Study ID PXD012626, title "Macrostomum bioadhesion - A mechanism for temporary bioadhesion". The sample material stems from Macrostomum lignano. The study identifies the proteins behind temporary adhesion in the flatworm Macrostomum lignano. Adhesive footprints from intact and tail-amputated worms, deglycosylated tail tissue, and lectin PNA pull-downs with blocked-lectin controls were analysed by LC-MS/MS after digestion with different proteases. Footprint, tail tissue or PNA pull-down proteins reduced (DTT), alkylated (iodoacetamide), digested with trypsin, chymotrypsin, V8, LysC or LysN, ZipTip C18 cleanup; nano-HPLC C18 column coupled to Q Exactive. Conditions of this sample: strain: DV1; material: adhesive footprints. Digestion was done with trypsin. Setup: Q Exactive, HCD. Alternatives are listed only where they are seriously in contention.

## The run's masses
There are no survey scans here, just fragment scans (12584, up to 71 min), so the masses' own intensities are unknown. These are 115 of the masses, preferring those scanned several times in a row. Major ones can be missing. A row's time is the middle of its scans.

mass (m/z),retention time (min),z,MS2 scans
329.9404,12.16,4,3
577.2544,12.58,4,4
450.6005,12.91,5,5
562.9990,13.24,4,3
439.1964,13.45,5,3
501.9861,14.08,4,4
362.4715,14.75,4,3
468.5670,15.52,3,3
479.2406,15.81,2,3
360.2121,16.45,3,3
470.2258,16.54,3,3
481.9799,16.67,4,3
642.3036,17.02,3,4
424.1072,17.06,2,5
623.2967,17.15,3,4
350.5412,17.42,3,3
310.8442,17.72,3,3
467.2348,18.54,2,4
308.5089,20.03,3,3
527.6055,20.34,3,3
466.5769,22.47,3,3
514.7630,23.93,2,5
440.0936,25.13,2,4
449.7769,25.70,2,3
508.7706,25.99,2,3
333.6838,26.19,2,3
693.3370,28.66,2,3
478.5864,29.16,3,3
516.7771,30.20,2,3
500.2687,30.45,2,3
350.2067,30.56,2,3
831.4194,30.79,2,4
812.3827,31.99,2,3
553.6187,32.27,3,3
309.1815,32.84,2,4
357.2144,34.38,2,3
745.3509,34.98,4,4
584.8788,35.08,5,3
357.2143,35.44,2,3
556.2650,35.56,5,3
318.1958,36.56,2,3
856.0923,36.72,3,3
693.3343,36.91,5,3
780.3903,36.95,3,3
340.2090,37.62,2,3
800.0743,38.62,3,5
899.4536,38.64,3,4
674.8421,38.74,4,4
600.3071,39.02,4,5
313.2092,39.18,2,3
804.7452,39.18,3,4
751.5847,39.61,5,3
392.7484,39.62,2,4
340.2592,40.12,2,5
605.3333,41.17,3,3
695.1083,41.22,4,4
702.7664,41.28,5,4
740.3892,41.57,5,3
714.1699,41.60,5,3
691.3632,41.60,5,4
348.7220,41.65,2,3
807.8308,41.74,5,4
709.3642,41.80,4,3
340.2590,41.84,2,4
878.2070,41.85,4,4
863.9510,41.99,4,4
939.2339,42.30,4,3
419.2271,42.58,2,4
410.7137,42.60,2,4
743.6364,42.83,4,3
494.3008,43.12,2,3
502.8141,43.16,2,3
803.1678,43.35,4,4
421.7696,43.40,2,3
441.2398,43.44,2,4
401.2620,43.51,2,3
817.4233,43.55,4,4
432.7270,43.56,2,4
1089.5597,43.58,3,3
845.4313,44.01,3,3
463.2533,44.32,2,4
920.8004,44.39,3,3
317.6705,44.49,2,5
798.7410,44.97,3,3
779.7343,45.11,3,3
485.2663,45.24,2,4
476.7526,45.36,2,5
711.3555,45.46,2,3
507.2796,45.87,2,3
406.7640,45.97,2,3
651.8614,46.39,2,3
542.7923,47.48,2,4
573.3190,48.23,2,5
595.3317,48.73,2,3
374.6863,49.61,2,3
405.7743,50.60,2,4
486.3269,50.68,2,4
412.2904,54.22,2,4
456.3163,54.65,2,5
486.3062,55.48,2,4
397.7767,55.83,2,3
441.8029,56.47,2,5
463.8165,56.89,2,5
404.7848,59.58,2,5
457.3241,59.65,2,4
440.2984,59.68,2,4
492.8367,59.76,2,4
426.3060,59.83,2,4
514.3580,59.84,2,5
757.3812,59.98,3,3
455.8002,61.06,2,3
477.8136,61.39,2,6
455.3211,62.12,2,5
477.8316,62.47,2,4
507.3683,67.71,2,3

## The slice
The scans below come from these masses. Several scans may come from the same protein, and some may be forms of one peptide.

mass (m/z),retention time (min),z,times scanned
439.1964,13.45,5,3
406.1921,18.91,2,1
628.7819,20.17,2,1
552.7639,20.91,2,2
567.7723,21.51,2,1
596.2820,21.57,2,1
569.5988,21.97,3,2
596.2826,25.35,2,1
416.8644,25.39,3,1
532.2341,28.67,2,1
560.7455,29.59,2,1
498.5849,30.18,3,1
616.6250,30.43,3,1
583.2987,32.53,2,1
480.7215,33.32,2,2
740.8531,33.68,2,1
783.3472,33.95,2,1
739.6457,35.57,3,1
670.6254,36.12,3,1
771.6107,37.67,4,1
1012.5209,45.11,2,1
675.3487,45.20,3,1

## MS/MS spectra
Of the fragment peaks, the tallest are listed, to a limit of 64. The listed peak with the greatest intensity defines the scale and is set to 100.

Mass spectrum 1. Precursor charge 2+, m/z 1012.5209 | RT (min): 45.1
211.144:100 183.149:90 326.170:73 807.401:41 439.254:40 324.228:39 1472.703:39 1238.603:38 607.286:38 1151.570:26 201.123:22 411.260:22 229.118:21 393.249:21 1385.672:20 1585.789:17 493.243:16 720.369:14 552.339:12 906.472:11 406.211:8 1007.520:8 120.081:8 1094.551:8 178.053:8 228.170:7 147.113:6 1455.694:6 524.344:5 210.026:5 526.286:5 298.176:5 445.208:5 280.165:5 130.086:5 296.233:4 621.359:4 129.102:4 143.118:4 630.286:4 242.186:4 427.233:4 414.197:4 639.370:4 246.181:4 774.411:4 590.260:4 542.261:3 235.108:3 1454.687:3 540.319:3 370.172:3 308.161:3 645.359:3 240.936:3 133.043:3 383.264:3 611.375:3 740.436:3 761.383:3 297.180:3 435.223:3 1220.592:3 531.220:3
Top candidate: DLPILSFSGSTVSINSC(+57.02)VK
ID confidence: near certain, 99%
Source protein: WSC domain-containing protein (BOX15_Mlig032065g1, A0A267G580)
Identified fragments:
147.113	y1
246.181	y2
406.211	y3
493.243	y4
607.286	y5
720.369	y6
807.401	y7
906.472	y8
1007.520	y9
1094.551	y10
1151.570	y11
1238.603	y12
1385.672	y13
1472.703	y14
1585.789	y15
229.118	b2
326.170	b3
439.254	b4
552.339	b5
639.370	b6
129.102	y1-18
130.086	y1-17
228.170	y2-18
590.260	y5-17
1220.592	y12-18
1454.687	y14-18
308.161	b3-18
621.359	b6-18
201.123	a2
298.176	a3
411.260	a4
524.344	a5
611.375	a6
183.149	int LP-28
211.144	int LP
235.108	int SF
324.228	int LPI
435.223	int LSFS
645.359	int PILSFS
120.081	imm(F)
133.043	imm(C(cam))

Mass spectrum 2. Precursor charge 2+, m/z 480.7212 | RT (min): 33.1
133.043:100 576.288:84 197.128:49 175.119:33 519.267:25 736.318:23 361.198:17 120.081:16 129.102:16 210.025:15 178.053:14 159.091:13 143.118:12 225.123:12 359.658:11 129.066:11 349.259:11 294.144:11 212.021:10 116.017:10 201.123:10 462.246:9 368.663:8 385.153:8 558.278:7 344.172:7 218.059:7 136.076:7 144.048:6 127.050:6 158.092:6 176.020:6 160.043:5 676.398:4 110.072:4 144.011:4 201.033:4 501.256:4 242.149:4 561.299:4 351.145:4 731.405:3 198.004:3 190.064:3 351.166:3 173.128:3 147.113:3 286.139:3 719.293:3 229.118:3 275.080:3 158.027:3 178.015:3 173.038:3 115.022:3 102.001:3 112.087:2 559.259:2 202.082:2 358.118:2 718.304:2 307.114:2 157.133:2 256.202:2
Top candidate: (-17.03)-QIC(+57.02)GGTWR
ID confidence: near certain, 99%
Source protein: WSC domain-containing protein (BOX15_Mlig032065g1, A0A267G580)
Identified fragments:
175.119	y1
361.198	y2
462.246	y3
519.267	y4
576.288	y5
736.318	y6
368.663	y6(2+)
225.123	b2
385.153	b3
158.092	y1-17
344.172	y2-17
501.256	y4-18
558.278	y5-18
559.259	y5-17
718.304	y6-18
719.293	y6-17
359.658	y6-18(2+)
197.128	a2
190.064	int C(+57.02)G-28
218.059	int C(+57.02)G
275.080	int C(+57.02)GG
112.087	imm(R-17)
133.043	imm(C(cam))
159.091	imm(W)

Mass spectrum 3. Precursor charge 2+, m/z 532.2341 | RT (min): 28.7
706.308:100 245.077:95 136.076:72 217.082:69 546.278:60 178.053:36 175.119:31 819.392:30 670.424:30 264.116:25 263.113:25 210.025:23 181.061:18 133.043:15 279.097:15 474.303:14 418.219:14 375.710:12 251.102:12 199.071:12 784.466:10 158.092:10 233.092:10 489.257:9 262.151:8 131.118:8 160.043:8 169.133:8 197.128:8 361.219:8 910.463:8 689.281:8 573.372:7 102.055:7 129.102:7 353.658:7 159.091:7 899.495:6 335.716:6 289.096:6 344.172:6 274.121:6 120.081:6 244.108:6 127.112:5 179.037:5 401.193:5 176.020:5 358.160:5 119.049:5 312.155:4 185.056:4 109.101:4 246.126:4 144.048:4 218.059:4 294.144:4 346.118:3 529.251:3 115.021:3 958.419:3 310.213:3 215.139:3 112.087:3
Top candidate: DEIC(+57.02)GAGWR
ID confidence: near certain, 99%
Source protein: WSC domain-containing protein (BOX15_Mlig032065g1, A0A267G580)
Identified fragments:
175.119	y1
418.219	y3
489.257	y4
546.278	y5
706.308	y6
353.658	y6(2+)
819.392	y7
245.077	b2
358.160	b3
158.092	y1-17
344.172	y2-17
401.193	y3-17
529.251	y5-17
689.281	y6-17
217.082	a2
218.059	int C(+57.02)G
244.108	int GW
246.126	int IC(+57.02)-28
274.121	int IC(+57.02)
289.096	int C(+57.02)GA
346.118	int C(+57.02)GAG
102.055	imm(E)
112.087	imm(R-17)
133.043	imm(C(cam))
159.091	imm(W)

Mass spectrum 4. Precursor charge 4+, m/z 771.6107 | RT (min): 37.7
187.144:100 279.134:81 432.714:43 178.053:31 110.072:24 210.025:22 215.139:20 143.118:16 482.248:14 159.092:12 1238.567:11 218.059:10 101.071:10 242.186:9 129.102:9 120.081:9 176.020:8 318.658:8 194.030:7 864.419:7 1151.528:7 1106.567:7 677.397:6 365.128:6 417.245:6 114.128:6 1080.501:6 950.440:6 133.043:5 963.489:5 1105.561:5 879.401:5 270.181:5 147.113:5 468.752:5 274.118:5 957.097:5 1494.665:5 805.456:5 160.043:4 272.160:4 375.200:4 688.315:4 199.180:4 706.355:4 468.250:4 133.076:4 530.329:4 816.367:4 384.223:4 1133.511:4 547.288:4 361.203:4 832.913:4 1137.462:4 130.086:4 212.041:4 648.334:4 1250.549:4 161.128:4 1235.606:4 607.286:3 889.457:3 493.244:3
Top candidate: TLGC(+57.02)FIDTGDRDLPFHSAGTTDVNSC(+57.02)VK
ID confidence: very likely, 90%
Source protein: WSC domain-containing protein (BOX15_Mlig032065g1, A0A267G580)
Identified fragments:
147.113	y1
493.244	y4
607.286	y5
706.355	y6
1080.501	y10
1151.528	y11
1238.567	y12
688.315	y13(2+)
957.097	y26(3+)
215.139	b2
272.160	b3
129.102	y1-18
130.086	y1-17
187.144	a2
365.128	int GC(+57.02)F
110.072	imm(H)
120.081	imm(F)
133.043	imm(C(cam))

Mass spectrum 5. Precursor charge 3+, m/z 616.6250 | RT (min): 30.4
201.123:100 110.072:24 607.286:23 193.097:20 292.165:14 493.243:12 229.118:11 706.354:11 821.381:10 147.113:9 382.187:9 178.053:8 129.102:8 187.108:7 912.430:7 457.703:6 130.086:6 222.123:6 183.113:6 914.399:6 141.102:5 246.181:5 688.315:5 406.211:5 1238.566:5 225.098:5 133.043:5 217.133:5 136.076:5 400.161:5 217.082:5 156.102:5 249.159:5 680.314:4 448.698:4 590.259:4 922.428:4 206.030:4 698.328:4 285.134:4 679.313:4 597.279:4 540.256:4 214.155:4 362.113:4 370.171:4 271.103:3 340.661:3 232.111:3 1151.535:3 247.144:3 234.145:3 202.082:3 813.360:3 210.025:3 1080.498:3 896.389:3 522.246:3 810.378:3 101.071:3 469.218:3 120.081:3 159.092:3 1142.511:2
Compared with scan 4, the neutral mass is about 1235.56 Da lighter. Shared peaks include that scan's y1, y4, y5, y6, y10, y11, y12 and y13(2+).
Top candidate: DLPFHSAGTTDVNSC(+57.02)VK
ID confidence: near certain, 99%
Source protein: WSC domain-containing protein (BOX15_Mlig032065g1, A0A267G580)
Identified fragments:
147.113	y1
246.181	y2
406.211	y3
493.243	y4
607.286	y5
706.354	y6
821.381	y7
922.428	y8
1080.498	y10
1151.535	y11
1238.566	y12
688.315	y13(2+)
810.378	y15(2+)
229.118	b2
1142.511	b11
129.102	y1-18
130.086	y1-17
590.259	y5-17
679.313	b6-18
201.123	a2
202.082	int NS
217.082	int TD
225.098	int HS
285.134	int FH
362.113	int NSC(+57.02)
382.187	int PFH
469.218	int PFHS
540.256	int PFHSA
597.279	int PFHSAG
110.072	imm(H)
120.081	imm(F)
133.043	imm(C(cam))

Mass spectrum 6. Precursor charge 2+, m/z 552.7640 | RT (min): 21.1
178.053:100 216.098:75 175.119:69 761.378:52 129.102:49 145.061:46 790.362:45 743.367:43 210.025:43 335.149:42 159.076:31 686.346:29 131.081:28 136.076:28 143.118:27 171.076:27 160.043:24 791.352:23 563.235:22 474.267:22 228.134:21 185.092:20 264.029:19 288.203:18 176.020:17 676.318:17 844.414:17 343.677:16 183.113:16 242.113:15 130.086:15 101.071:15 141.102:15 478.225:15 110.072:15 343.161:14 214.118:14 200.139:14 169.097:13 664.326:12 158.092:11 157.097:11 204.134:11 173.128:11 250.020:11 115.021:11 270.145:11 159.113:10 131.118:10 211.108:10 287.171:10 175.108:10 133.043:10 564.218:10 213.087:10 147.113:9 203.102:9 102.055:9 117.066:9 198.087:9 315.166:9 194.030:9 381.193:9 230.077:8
Top candidate: SGAVNLNNC(+57.02)R
ID confidence: near certain, 99%
Source protein: WSC domain-containing protein (BOX15_Mlig032065g1, A0A267G580)
Identified fragments:
175.119	y1
335.149	y2
563.235	y4
676.318	y5
790.362	y6
145.061	b2
216.098	b3
315.166	b4
158.092	y1-17
198.087	b3-18
117.066	a2
287.171	a4
228.134	int GAV
133.043	imm(C(cam))

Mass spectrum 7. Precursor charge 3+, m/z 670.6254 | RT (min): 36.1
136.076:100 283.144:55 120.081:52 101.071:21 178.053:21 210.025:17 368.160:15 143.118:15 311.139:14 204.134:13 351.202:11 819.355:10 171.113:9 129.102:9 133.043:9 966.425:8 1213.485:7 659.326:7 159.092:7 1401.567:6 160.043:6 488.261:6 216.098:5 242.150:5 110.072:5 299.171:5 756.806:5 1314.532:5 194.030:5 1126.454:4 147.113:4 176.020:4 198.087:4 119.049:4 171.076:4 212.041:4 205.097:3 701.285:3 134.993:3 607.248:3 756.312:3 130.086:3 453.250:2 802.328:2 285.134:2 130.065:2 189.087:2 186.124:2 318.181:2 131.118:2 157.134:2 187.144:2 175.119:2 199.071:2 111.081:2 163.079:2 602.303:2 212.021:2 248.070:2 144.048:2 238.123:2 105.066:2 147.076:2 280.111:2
Top candidate: YFGLQSTSC(+57.02)FC(+57.02)GNHFGK
ID confidence: near certain, 99%
Source protein: WSC domain-containing protein (BOX15_Mlig032065g1, A0A267G580)
Identified fragments:
147.113	y1
204.134	y2
351.202	y3
488.261	y4
602.303	y5
659.326	y6
819.355	y7
966.425	y8
1126.454	y9
1213.485	y10
607.248	y10(2+)
1314.532	y11
1401.567	y12
701.285	y12(2+)
311.139	b2
368.160	b3
129.102	y1-18
130.086	y1-17
186.124	y2-18
802.328	y7-17
756.312	y13-18(2+)
756.806	y13-17(2+)
283.144	a2
143.118	int GL-28
171.076	int ST-18
171.113	int GL
189.087	int ST
198.087	int QS-18
205.097	int FG
216.098	int QS
242.150	int LQ
248.070	int SC(+57.02)
285.134	int HF
299.171	int GLQ
318.181	int FGL
101.071	imm(Q)
110.072	imm(H)
120.081	imm(F)
133.043	imm(C(cam))
136.076	imm(Y)

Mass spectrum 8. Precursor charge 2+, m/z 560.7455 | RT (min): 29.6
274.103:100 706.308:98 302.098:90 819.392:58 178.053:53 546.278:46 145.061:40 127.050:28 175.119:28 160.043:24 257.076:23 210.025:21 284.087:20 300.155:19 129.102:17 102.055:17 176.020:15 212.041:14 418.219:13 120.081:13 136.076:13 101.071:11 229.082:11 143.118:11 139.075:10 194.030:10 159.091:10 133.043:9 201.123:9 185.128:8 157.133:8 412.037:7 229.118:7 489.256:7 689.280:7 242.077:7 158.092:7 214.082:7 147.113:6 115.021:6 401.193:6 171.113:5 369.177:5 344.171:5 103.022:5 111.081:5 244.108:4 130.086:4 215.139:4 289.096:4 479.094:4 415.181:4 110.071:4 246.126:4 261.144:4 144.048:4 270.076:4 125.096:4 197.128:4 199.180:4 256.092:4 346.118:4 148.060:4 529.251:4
Against scan 3, this peptide measures about 57.02 Da heavier. The peaks in common include scan 3's y1, y3, y4, y5, y6 and y7. Shifted by that mass: that scan's b2 to 302.098, b3 to 415.181.
Top candidate: (+57.02)-DEIC(+57.02)GAGWR
ID confidence: toss-up, 60%
Other candidates: DE(+57.02)IC(+57.02)GAGWR (long shot, 10%); D(+57.02)EIC(+57.02)GAGWR (long shot, 5%)
Source protein: WSC domain-containing protein (BOX15_Mlig032065g1, A0A267G580), if the peptide is right
Identified fragments, assuming the first:
175.119	y1
418.219	y3
489.256	y4
546.278	y5
706.308	y6
819.392	y7
302.098	b2
415.181	b3
158.092	y1-17
344.171	y2-17
401.193	y3-17
529.251	y5-17
689.280	y6-17
284.087	b2-18
145.061	a1
274.103	a2
244.108	int GW
289.096	int C(+57.02)GA
346.118	int C(+57.02)GAG
102.055	imm(E)
133.043	imm(C(cam))
159.091	imm(W)

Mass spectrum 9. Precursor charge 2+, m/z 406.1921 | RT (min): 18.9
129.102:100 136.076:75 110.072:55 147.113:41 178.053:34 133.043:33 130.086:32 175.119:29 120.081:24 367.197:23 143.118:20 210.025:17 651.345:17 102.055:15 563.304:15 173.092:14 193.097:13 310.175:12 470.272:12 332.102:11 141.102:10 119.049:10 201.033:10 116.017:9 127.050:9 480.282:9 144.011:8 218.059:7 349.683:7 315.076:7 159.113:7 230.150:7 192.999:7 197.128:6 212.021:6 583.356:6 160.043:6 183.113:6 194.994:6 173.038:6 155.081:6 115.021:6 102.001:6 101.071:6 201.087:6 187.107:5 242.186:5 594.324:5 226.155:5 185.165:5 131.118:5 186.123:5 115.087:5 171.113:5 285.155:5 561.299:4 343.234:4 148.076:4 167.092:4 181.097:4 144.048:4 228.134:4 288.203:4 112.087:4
Top candidate: C(+57.02)GNLGYK
ID confidence: near certain, 99%
Source protein: WSC domain-containing protein (BOX15_Mlig032065g1, A0A267G580)
Identified fragments:
147.113	y1
310.175	y2
367.197	y3
480.282	y4
594.324	y5
651.345	y6
218.059	b2
332.102	b3
129.102	y1-18
130.086	y1-17
315.076	b3-17
133.043	a1
285.155	int GNL
136.076	imm(Y)

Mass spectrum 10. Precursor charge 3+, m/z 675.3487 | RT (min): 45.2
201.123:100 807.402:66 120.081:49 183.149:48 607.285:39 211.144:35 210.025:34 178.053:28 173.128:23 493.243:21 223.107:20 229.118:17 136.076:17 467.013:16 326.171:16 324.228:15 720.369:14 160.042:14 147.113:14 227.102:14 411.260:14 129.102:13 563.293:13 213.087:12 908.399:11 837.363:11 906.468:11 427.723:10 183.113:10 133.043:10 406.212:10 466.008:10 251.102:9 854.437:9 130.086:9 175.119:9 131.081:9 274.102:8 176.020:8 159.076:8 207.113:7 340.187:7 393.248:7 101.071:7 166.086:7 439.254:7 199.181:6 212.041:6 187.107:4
Same neutral mass as scan 1, in a different charge state and at about the same time. The peaks in common include scan 1's b4, y1, y3, y4, y5, y6, y7 and y8.
Top candidate: DLPILSFSGSTVSINSC(+57.02)VK
ID confidence: near certain, 99%
Source protein: WSC domain-containing protein (BOX15_Mlig032065g1, A0A267G580)
Identified fragments:
147.113	y1
406.212	y3
493.243	y4
607.285	y5
720.369	y6
807.402	y7
906.468	y8
229.118	b2
326.171	b3
439.254	b4
129.102	y1-18
130.086	y1-17
201.123	a2
411.260	a4
183.149	int LP-28
187.107	int VS
211.144	int LP
324.228	int LPI
120.081	imm(F)
133.043	imm(C(cam))

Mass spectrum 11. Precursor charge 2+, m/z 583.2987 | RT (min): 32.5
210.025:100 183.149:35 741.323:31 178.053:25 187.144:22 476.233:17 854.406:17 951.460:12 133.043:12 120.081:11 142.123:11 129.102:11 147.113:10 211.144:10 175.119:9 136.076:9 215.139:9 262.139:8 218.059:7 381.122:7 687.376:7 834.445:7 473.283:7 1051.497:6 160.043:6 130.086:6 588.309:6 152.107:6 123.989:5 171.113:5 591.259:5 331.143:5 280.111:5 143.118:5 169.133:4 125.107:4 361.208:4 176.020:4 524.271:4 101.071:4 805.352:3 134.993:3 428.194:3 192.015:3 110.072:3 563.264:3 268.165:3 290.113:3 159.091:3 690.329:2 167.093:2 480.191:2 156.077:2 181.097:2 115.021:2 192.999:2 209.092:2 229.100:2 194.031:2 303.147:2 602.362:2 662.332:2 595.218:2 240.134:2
Top candidate: LTPLGC(+57.02)YVDK
ID confidence: near certain, 99%
Source protein: WSC domain-containing protein (BOX15_Mlig032065g1, A0A267G580)
Identified fragments:
147.113	y1
262.139	y2
361.208	y3
524.271	y4
741.323	y6
854.406	y7
951.460	y8
476.233	y8(2+)
215.139	b2
129.102	y1-18
130.086	y1-17
187.144	a2
268.165	int PLG
331.143	int LGC(+57.02)
381.122	int GC(+57.02)Y
428.194	int PLGC(+57.02)
480.191	int GC(+57.02)YV
591.259	int PLGC(+57.02)Y
690.329	int PLGC(+57.02)YV
133.043	imm(C(cam))
136.076	imm(Y)

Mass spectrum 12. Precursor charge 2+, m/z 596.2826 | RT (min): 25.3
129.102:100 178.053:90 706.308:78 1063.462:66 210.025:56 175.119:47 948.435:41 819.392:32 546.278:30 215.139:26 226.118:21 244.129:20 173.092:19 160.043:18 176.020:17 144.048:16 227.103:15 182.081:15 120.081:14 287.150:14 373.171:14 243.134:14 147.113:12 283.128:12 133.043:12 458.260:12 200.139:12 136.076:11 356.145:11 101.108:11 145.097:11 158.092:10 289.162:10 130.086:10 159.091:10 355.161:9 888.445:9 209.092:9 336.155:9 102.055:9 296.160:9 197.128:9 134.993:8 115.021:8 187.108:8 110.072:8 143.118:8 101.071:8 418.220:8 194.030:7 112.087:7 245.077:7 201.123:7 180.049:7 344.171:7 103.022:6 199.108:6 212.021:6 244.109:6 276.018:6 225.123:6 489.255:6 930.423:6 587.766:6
Relative to scan 3, the neutral mass is about 128.10 Da heavier. The peaks in common include scan 3's y1, y3, y4, y5, y6 and y7. Moved by the same mass: that scan's b2 to 373.171 (b3 here).
Top candidate: KDEIC(+57.02)GAGWR
ID confidence: near certain, 99%
Source protein: WSC domain-containing protein (BOX15_Mlig032065g1, A0A267G580)
Identified fragments:
175.119	y1
418.220	y3
489.255	y4
546.278	y5
706.308	y6
819.392	y7
948.435	y8
1063.462	y9
244.129	b2
373.171	b3
158.092	y1-17
344.171	y2-17
930.423	y8-18
226.118	b2-18
227.103	b2-17
355.161	b3-18
356.145	b3-17
101.108	a1
587.766	prec-17(2+)
102.055	imm(E)
112.087	imm(R-17)
133.043	imm(C(cam))
159.091	imm(W)

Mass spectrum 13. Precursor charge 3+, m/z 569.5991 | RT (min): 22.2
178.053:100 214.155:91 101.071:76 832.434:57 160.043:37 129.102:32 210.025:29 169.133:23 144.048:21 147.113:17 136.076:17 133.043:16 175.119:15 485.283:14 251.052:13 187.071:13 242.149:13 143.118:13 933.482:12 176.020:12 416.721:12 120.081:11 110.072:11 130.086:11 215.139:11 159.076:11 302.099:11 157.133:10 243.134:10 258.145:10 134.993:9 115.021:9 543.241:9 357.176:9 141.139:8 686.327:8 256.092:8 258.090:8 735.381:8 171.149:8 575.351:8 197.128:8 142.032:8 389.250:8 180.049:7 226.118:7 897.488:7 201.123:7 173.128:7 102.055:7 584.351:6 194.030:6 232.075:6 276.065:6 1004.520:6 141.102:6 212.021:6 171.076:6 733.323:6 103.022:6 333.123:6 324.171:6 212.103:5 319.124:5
Top candidate: (+57.02)-ALDADC(+57.02)ATPC(+57.02)SVNKK
ID confidence: likely, 70%
Source protein: WSC domain-containing protein (BOX15_Mlig032065g1, A0A267G580), if the peptide is right
Identified fragments:
147.113	y1
389.250	y3
575.351	y5
735.381	y6
832.434	y7
416.721	y7(2+)
933.482	y8
1004.520	y9
733.323	y13(2+)
242.149	b2
357.176	b3
543.241	b5
129.102	y1-18
130.086	y1-17
101.071	a1
214.155	a2
302.099	int DAD
333.123	int C(+57.02)AT
686.327	int PC(+57.02)SVNK
133.043	imm(C(cam))

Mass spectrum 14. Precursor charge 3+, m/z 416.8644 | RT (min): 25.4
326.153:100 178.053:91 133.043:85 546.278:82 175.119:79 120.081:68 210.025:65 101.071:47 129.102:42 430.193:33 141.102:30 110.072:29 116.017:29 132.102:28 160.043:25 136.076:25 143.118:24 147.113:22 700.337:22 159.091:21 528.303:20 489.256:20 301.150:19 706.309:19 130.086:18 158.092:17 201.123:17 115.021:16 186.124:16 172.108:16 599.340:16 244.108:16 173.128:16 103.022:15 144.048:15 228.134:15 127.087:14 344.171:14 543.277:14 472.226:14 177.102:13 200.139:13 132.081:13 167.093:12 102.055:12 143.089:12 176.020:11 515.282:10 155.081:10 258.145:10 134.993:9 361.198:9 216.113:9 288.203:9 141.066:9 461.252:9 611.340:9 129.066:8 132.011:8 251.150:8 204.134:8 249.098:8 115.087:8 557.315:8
Top candidate: (+57.02)-KDEIC(+57.02)GAGWR
ID confidence: toss-up, 50%
Other candidates: KD(+57.02)EIC(+57.02)GAGWR (long shot, 15%); K(+57.02)DEIC(+57.02)GAGWR (long shot, 10%)
Source protein: WSC domain-containing protein (BOX15_Mlig032065g1, A0A267G580), if the peptide is right
Identified fragments, assuming the first:
175.119	y1
361.198	y2
489.256	y4
546.278	y5
706.309	y6
186.124	b1
301.150	b2
430.193	b3
543.277	b4
158.092	y1-17
344.171	y2-17
472.226	y4-17
515.282	a4
102.055	imm(E)
133.043	imm(C(cam))
159.091	imm(W)

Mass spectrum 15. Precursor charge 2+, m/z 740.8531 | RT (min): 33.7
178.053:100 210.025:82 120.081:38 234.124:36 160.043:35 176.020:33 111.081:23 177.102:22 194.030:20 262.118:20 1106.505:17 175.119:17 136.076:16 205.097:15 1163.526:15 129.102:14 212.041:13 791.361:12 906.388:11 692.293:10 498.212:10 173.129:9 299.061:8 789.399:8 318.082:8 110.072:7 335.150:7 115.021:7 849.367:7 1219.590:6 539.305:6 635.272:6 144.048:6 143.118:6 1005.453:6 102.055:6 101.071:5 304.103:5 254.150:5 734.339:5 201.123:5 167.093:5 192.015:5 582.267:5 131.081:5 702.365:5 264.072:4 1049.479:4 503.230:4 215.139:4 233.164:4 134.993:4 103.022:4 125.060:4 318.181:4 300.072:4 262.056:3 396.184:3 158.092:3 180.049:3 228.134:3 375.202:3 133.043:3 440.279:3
Top candidate: GFLGTVDVH(+57.02)YC(+57.02)R
ID confidence: likely, 70%
Source protein: WSC domain-containing protein (BOX15_Mlig032065g1, A0A267G580), if the peptide is right
Identified fragments:
175.119	y1
335.150	y2
498.212	y3
692.293	y4
791.361	y5
906.388	y6
1005.453	y7
503.230	y7(2+)
1106.505	y8
1163.526	y9
582.267	y9(2+)
205.097	b2
318.181	b3
375.202	b4
158.092	y1-17
177.102	a2
110.072	imm(H)
120.081	imm(F)
133.043	imm(C(cam))
136.076	imm(Y)

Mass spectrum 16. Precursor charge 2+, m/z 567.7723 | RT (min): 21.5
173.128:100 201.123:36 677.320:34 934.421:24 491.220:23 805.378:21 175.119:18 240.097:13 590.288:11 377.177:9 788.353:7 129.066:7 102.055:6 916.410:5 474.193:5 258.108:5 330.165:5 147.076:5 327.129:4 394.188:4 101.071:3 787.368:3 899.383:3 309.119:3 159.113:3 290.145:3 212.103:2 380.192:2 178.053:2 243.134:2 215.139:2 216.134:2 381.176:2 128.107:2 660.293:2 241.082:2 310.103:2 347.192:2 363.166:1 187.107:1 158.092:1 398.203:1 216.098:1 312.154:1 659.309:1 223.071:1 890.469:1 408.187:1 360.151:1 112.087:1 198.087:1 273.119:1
Top candidate: SLEQSVNSDR
ID confidence: near certain, 99%
Source protein: WSC domain-containing protein (BOX15_Mlig032065g1, A0A267G580)
Identified fragments:
175.119	y1
290.145	y2
377.177	y3
491.220	y4
590.288	y5
677.320	y6
805.378	y7
934.421	y8
201.123	b2
330.165	b3
158.092	y1-17
273.119	y2-17
360.151	y3-17
474.193	y4-17
659.309	y6-18
660.293	y6-17
787.368	y7-18
788.353	y7-17
394.188	y7-18(2+)
916.410	y8-18
312.154	b3-18
173.128	a2
159.113	int SV-28
187.107	int SV
198.087	int QS-18
215.139	int LE-28
216.098	int QS
240.097	int EQ-18
243.134	int LE
258.108	int EQ
101.071	imm(Q)
102.055	imm(E)
112.087	imm(R-17)

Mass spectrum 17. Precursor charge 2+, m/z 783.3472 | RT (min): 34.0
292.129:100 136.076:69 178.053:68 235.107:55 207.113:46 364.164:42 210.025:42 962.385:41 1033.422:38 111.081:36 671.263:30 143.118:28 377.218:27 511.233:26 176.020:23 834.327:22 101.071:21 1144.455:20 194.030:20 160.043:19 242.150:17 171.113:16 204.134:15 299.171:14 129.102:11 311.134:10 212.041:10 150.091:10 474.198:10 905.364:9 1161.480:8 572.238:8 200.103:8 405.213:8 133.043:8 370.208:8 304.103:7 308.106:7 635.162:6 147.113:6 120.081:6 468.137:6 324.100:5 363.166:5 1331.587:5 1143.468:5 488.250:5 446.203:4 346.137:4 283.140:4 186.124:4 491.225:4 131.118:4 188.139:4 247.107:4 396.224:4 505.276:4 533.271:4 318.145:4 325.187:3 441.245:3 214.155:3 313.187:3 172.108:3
Top candidate: YAGLQAGAYC(+57.02)FC(+57.02)GK
ID confidence: near certain, 99%
Source protein: WSC domain-containing protein (BOX15_Mlig032065g1, A0A267G580)
Identified fragments:
147.113	y1
204.134	y2
364.164	y3
511.233	y4
671.263	y5
834.327	y6
905.364	y7
962.385	y8
1033.422	y9
1161.480	y10
1331.587	y12
235.107	b2
292.129	b3
405.213	b4
533.271	b5
129.102	y1-18
186.124	y2-18
1144.455	y10-17
207.113	a2
377.218	a4
505.276	a5
143.118	int GL-28
171.113	int GL
172.108	int QA-28
200.103	int QA
214.155	int LQ-28
242.150	int LQ
299.171	int GLQ
308.106	int C(+57.02)F
313.187	int LQA
324.100	int YC(+57.02)
363.166	int AGAY
370.208	int AGLQ
468.137	int C(+57.02)FC(+57.02)
101.071	imm(Q)
120.081	imm(F)
133.043	imm(C(cam))
136.076	imm(Y)

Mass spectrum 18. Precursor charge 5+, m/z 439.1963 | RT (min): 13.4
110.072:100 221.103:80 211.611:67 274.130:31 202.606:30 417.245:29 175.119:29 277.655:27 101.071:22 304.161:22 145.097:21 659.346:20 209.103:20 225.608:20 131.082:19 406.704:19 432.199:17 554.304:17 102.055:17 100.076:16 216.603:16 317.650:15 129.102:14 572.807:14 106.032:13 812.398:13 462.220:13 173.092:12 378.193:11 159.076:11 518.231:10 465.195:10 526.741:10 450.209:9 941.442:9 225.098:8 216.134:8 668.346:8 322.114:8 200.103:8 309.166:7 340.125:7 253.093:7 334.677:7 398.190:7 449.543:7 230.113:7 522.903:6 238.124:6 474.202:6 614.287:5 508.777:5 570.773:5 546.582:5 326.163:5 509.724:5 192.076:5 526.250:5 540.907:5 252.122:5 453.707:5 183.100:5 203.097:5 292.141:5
Top candidate: AHMGTASDH(+57.02)SAQEGSNHLER
ID confidence: toss-up, 60%
Other candidates: AHMGTASD(+57.02)HSAQEGSNHLER (long shot, 5%)
Source protein: WSC domain-containing protein (BOX15_Mlig032065g1, A0A267G580), if the peptide is right
Identified fragments, assuming the first:
175.119	y1
304.161	y2
417.245	y3
554.304	y4
277.655	y4(2+)
668.346	y5
334.677	y5(2+)
378.193	y6(2+)
812.398	y7
406.704	y7(2+)
941.442	y8
570.773	y10(2+)
614.287	y11(2+)
209.103	b2
326.163	y5-17(2+)
398.190	y7-17(2+)
462.220	y8-18(2+)
526.250	y9-18(2+)
526.741	y9-17(2+)
230.113	int GTA
101.071	imm(Q)
102.055	imm(E)
110.072	imm(H)

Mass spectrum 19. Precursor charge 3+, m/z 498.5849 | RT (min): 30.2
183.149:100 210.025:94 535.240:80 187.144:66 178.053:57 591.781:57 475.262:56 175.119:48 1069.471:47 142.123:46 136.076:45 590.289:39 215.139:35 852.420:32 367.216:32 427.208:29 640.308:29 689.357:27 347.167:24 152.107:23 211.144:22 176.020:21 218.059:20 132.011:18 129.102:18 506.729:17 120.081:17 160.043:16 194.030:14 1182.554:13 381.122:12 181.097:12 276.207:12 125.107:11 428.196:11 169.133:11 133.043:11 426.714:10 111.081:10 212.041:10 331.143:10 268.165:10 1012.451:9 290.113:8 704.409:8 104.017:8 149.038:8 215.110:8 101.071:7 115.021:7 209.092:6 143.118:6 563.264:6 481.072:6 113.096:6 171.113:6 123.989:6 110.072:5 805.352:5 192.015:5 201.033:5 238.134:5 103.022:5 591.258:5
Compared with scan 11, the neutral mass is about 328.15 Da heavier. Shared peaks include that scan's b2. Shifted by that mass: that scan's y1 to 475.262 (y4 here), y2 to 590.289 (y5 here), y3 to 689.357 (y6 here), y4 to 852.420 (y7 here), y6 to 1069.471 (y9 here).
Top candidate: LTPLGC(+57.02)YVDKGDR
ID confidence: near certain, 99%
Source protein: WSC domain-containing protein (BOX15_Mlig032065g1, A0A267G580)
Identified fragments:
175.119	y1
347.167	y3
475.262	y4
238.134	y4(2+)
590.289	y5
689.357	y6
852.420	y7
426.714	y7(2+)
1012.451	y8
506.729	y8(2+)
1069.471	y9
535.240	y9(2+)
1182.554	y10
591.781	y10(2+)
640.308	y11(2+)
427.208	y11(3+)
215.139	b2
187.144	a2
143.118	int LG-28
171.113	int LG
183.149	int PL-28
211.144	int PL
218.059	int GC(+57.02)
268.165	int PLG
331.143	int LGC(+57.02)
381.122	int GC(+57.02)Y
428.196	int PLGC(+57.02)
591.258	int PLGC(+57.02)Y
133.043	imm(C(cam))
136.076	imm(Y)

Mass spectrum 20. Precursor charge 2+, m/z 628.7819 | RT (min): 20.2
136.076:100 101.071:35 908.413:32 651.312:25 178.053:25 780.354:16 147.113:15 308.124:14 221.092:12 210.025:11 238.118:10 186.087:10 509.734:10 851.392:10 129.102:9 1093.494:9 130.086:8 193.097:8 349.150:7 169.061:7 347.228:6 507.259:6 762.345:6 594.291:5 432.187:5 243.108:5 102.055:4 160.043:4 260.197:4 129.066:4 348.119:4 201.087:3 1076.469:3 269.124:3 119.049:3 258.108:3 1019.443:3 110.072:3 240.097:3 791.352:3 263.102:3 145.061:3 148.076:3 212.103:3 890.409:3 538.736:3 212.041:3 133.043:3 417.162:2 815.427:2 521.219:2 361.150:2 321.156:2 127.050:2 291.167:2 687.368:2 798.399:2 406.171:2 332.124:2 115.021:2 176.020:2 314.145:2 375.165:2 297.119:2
Top candidate: YGQGAEGSC(+57.02)SIK
ID confidence: near certain, 99%
Source protein: WSC domain-containing protein (BOX15_Mlig032065g1, A0A267G580)
Identified fragments:
147.113	y1
260.197	y2
347.228	y3
507.259	y4
594.291	y5
651.312	y6
780.354	y7
851.392	y8
908.413	y9
1093.494	y11
221.092	b2
349.150	b3
406.171	b4
129.102	y1-18
130.086	y1-17
762.345	y7-18
890.409	y9-18
1019.443	y10-17
509.734	y10-18(2+)
1076.469	y11-17
538.736	y11-17(2+)
332.124	b3-17
193.097	a2
321.156	a3
127.050	int GS-18
129.066	int GA
145.061	int GS
186.087	int GQ
201.087	int AE
240.097	int GAE-18
243.108	int GQG
258.108	int GAE
314.145	int GQGA
101.071	imm(Q)
102.055	imm(E)
133.043	imm(C(cam))
136.076	imm(Y)

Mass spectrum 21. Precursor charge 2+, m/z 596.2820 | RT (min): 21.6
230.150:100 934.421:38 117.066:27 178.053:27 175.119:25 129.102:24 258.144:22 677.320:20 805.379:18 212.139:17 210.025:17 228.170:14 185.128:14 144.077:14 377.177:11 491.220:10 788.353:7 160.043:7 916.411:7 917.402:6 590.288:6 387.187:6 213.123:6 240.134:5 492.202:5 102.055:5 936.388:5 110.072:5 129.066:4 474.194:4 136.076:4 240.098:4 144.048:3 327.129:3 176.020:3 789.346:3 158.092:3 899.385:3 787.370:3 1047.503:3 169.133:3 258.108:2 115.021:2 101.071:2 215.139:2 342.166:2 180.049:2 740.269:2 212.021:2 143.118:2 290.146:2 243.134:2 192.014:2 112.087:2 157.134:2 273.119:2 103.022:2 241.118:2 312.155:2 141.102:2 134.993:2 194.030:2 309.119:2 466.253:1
Against scan 16, this peptide measures about 57.02 Da heavier. Shared peaks include scan 16's y1, y2, y3, y4, y5, y6, y7 and y8. Moved by the same mass: scan 16's b2 to 258.144, b3 to 387.187.
Top candidate: (+57.02)-SLEQSVNSDR
ID confidence: likely, 75%
Source protein: WSC domain-containing protein (BOX15_Mlig032065g1, A0A267G580), if the peptide is right
Identified fragments:
175.119	y1
290.146	y2
377.177	y3
491.220	y4
590.288	y5
677.320	y6
805.379	y7
934.421	y8
1047.503	y9
258.144	b2
387.187	b3
158.092	y1-17
273.119	y2-17
474.194	y4-17
787.370	y7-18
788.353	y7-17
916.411	y8-18
917.402	y8-17
240.134	b2-18
117.066	a1
230.150	a2
215.139	int LE-28
240.098	int EQ-18
243.134	int LE
258.108	int EQ
101.071	imm(Q)
102.055	imm(E)
112.087	imm(R-17)

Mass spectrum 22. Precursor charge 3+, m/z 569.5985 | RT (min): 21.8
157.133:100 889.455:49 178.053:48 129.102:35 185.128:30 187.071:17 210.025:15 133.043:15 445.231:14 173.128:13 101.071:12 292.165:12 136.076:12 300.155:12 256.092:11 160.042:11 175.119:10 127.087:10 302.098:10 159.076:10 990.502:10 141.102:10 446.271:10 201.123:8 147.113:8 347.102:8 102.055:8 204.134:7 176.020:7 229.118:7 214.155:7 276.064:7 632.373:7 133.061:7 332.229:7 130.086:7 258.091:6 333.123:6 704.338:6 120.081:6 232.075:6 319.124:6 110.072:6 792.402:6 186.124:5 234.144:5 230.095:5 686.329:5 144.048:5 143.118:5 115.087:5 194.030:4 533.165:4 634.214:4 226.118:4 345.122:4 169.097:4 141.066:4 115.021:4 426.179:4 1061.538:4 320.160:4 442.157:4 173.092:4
Top candidate: ALDADC(+57.02)ATPC(+57.02)SVNK(+57.02)K
ID confidence: likely, 75%
Source protein: WSC domain-containing protein (BOX15_Mlig032065g1, A0A267G580), if the peptide is right
Identified fragments:
147.113	y1
332.229	y2
446.271	y3
632.373	y5
792.402	y6
889.455	y7
445.231	y7(2+)
990.502	y8
1061.538	y9
185.128	b2
300.155	b3
129.102	y1-18
130.086	y1-17
157.133	a2
302.098	int DAD
333.123	int C(+57.02)AT
345.122	int PC(+57.02)S
347.102	int ADC(+57.02)
133.043	imm(C(cam))

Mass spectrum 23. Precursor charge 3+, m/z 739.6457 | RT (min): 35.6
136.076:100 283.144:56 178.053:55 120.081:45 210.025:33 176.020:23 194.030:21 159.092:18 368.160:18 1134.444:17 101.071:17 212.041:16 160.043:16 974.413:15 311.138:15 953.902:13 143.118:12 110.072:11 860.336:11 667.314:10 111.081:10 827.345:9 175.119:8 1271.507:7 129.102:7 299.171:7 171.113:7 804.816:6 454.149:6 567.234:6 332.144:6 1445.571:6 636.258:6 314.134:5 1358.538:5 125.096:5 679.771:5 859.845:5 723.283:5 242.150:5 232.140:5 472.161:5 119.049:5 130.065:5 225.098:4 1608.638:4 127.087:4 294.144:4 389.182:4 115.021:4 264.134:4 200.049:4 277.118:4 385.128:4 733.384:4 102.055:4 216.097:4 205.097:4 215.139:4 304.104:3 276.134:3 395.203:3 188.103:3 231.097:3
Top candidate: YFGLQYSSHC(+57.02)FC(+57.02)GNTYGR
ID confidence: near certain, 99%
Source protein: WSC domain-containing protein (BOX15_Mlig032065g1, A0A267G580)
Identified fragments:
175.119	y1
232.140	y2
395.203	y3
667.314	y6
827.345	y7
974.413	y8
1134.444	y9
1271.507	y10
636.258	y10(2+)
1358.538	y11
679.771	y11(2+)
1445.571	y12
723.283	y12(2+)
1608.638	y13
804.816	y13(2+)
953.902	y16(2+)
311.138	b2
368.160	b3
859.845	y14-18(2+)
860.336	y14-17(2+)
283.144	a2
143.118	int GL-28
171.113	int GL
188.103	int NT-28
205.097	int FG
216.097	int NT
225.098	int SH
242.150	int LQ
299.171	int GLQ
385.128	int SHC(+57.02)
472.161	int SSHC(+57.02)
101.071	imm(Q)
110.072	imm(H)
120.081	imm(F)
136.076	imm(Y)

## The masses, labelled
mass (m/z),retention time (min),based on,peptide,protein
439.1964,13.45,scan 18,AHMGTASDH(+57.02)SAQEGSNHLER (uncertain),"WSC domain-containing protein (A0A267G580), if the peptide is right"
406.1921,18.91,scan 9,C(+57.02)GNLGYK,WSC domain-containing protein (A0A267G580)
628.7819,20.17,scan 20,YGQGAEGSC(+57.02)SIK,WSC domain-containing protein (A0A267G580)
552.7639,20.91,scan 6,SGAVNLNNC(+57.02)R,WSC domain-containing protein (A0A267G580)
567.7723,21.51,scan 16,SLEQSVNSDR,WSC domain-containing protein (A0A267G580)
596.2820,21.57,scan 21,(+57.02)-SLEQSVNSDR (uncertain),"WSC domain-containing protein (A0A267G580), if the peptide is right"
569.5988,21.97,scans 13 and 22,ALDADC(+57.02)ATPC(+57.02)SVNK(+57.02)K (uncertain),"WSC domain-containing protein (A0A267G580), if the peptide is right"
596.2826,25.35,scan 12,KDEIC(+57.02)GAGWR,WSC domain-containing protein (A0A267G580)
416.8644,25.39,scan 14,(+57.02)-KDEIC(+57.02)GAGWR (only a guess),"WSC domain-containing protein (A0A267G580), if the peptide is right"
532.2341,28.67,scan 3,DEIC(+57.02)GAGWR,WSC domain-containing protein (A0A267G580)
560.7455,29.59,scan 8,(+57.02)-DEIC(+57.02)GAGWR (uncertain),"WSC domain-containing protein (A0A267G580), if the peptide is right"
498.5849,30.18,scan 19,LTPLGC(+57.02)YVDKGDR,WSC domain-containing protein (A0A267G580)
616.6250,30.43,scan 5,DLPFHSAGTTDVNSC(+57.02)VK,WSC domain-containing protein (A0A267G580)
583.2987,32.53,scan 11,LTPLGC(+57.02)YVDK,WSC domain-containing protein (A0A267G580)
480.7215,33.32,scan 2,(-17.03)-QIC(+57.02)GGTWR,WSC domain-containing protein (A0A267G580)
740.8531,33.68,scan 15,GFLGTVDVH(+57.02)YC(+57.02)R (uncertain),"WSC domain-containing protein (A0A267G580), if the peptide is right"
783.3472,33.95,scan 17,YAGLQAGAYC(+57.02)FC(+57.02)GK,WSC domain-containing protein (A0A267G580)
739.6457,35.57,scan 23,YFGLQYSSHC(+57.02)FC(+57.02)GNTYGR,WSC domain-containing protein (A0A267G580)
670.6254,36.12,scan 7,YFGLQSTSC(+57.02)FC(+57.02)GNHFGK,WSC domain-containing protein (A0A267G580)
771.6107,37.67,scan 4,TLGC(+57.02)FIDTGDRDLPFHSAGTTDVNSC(+57.02)VK,WSC domain-containing protein (A0A267G580)
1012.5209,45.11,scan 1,DLPILSFSGSTVSINSC(+57.02)VK,WSC domain-containing protein (A0A267G580)
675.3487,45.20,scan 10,DLPILSFSGSTVSINSC(+57.02)VK,WSC domain-containing protein (A0A267G580)

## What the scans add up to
- Scans 1, 2, 3, 4, 5, 6, 7, 9, 10, 11, 12, 16, 17, 19, 20 and 23: 15 peptides of WSC domain-containing protein (BOX15_Mlig032065g1, A0A267G580). These scans cover residues 128-155, 157-177, 200-207, 258-275, 292-301, 334-343, 426-435, 486-514 and 543-574 of its 1483 residues. Scans 8, 13, 14, 15, 18, 21 and 22 may belong here too.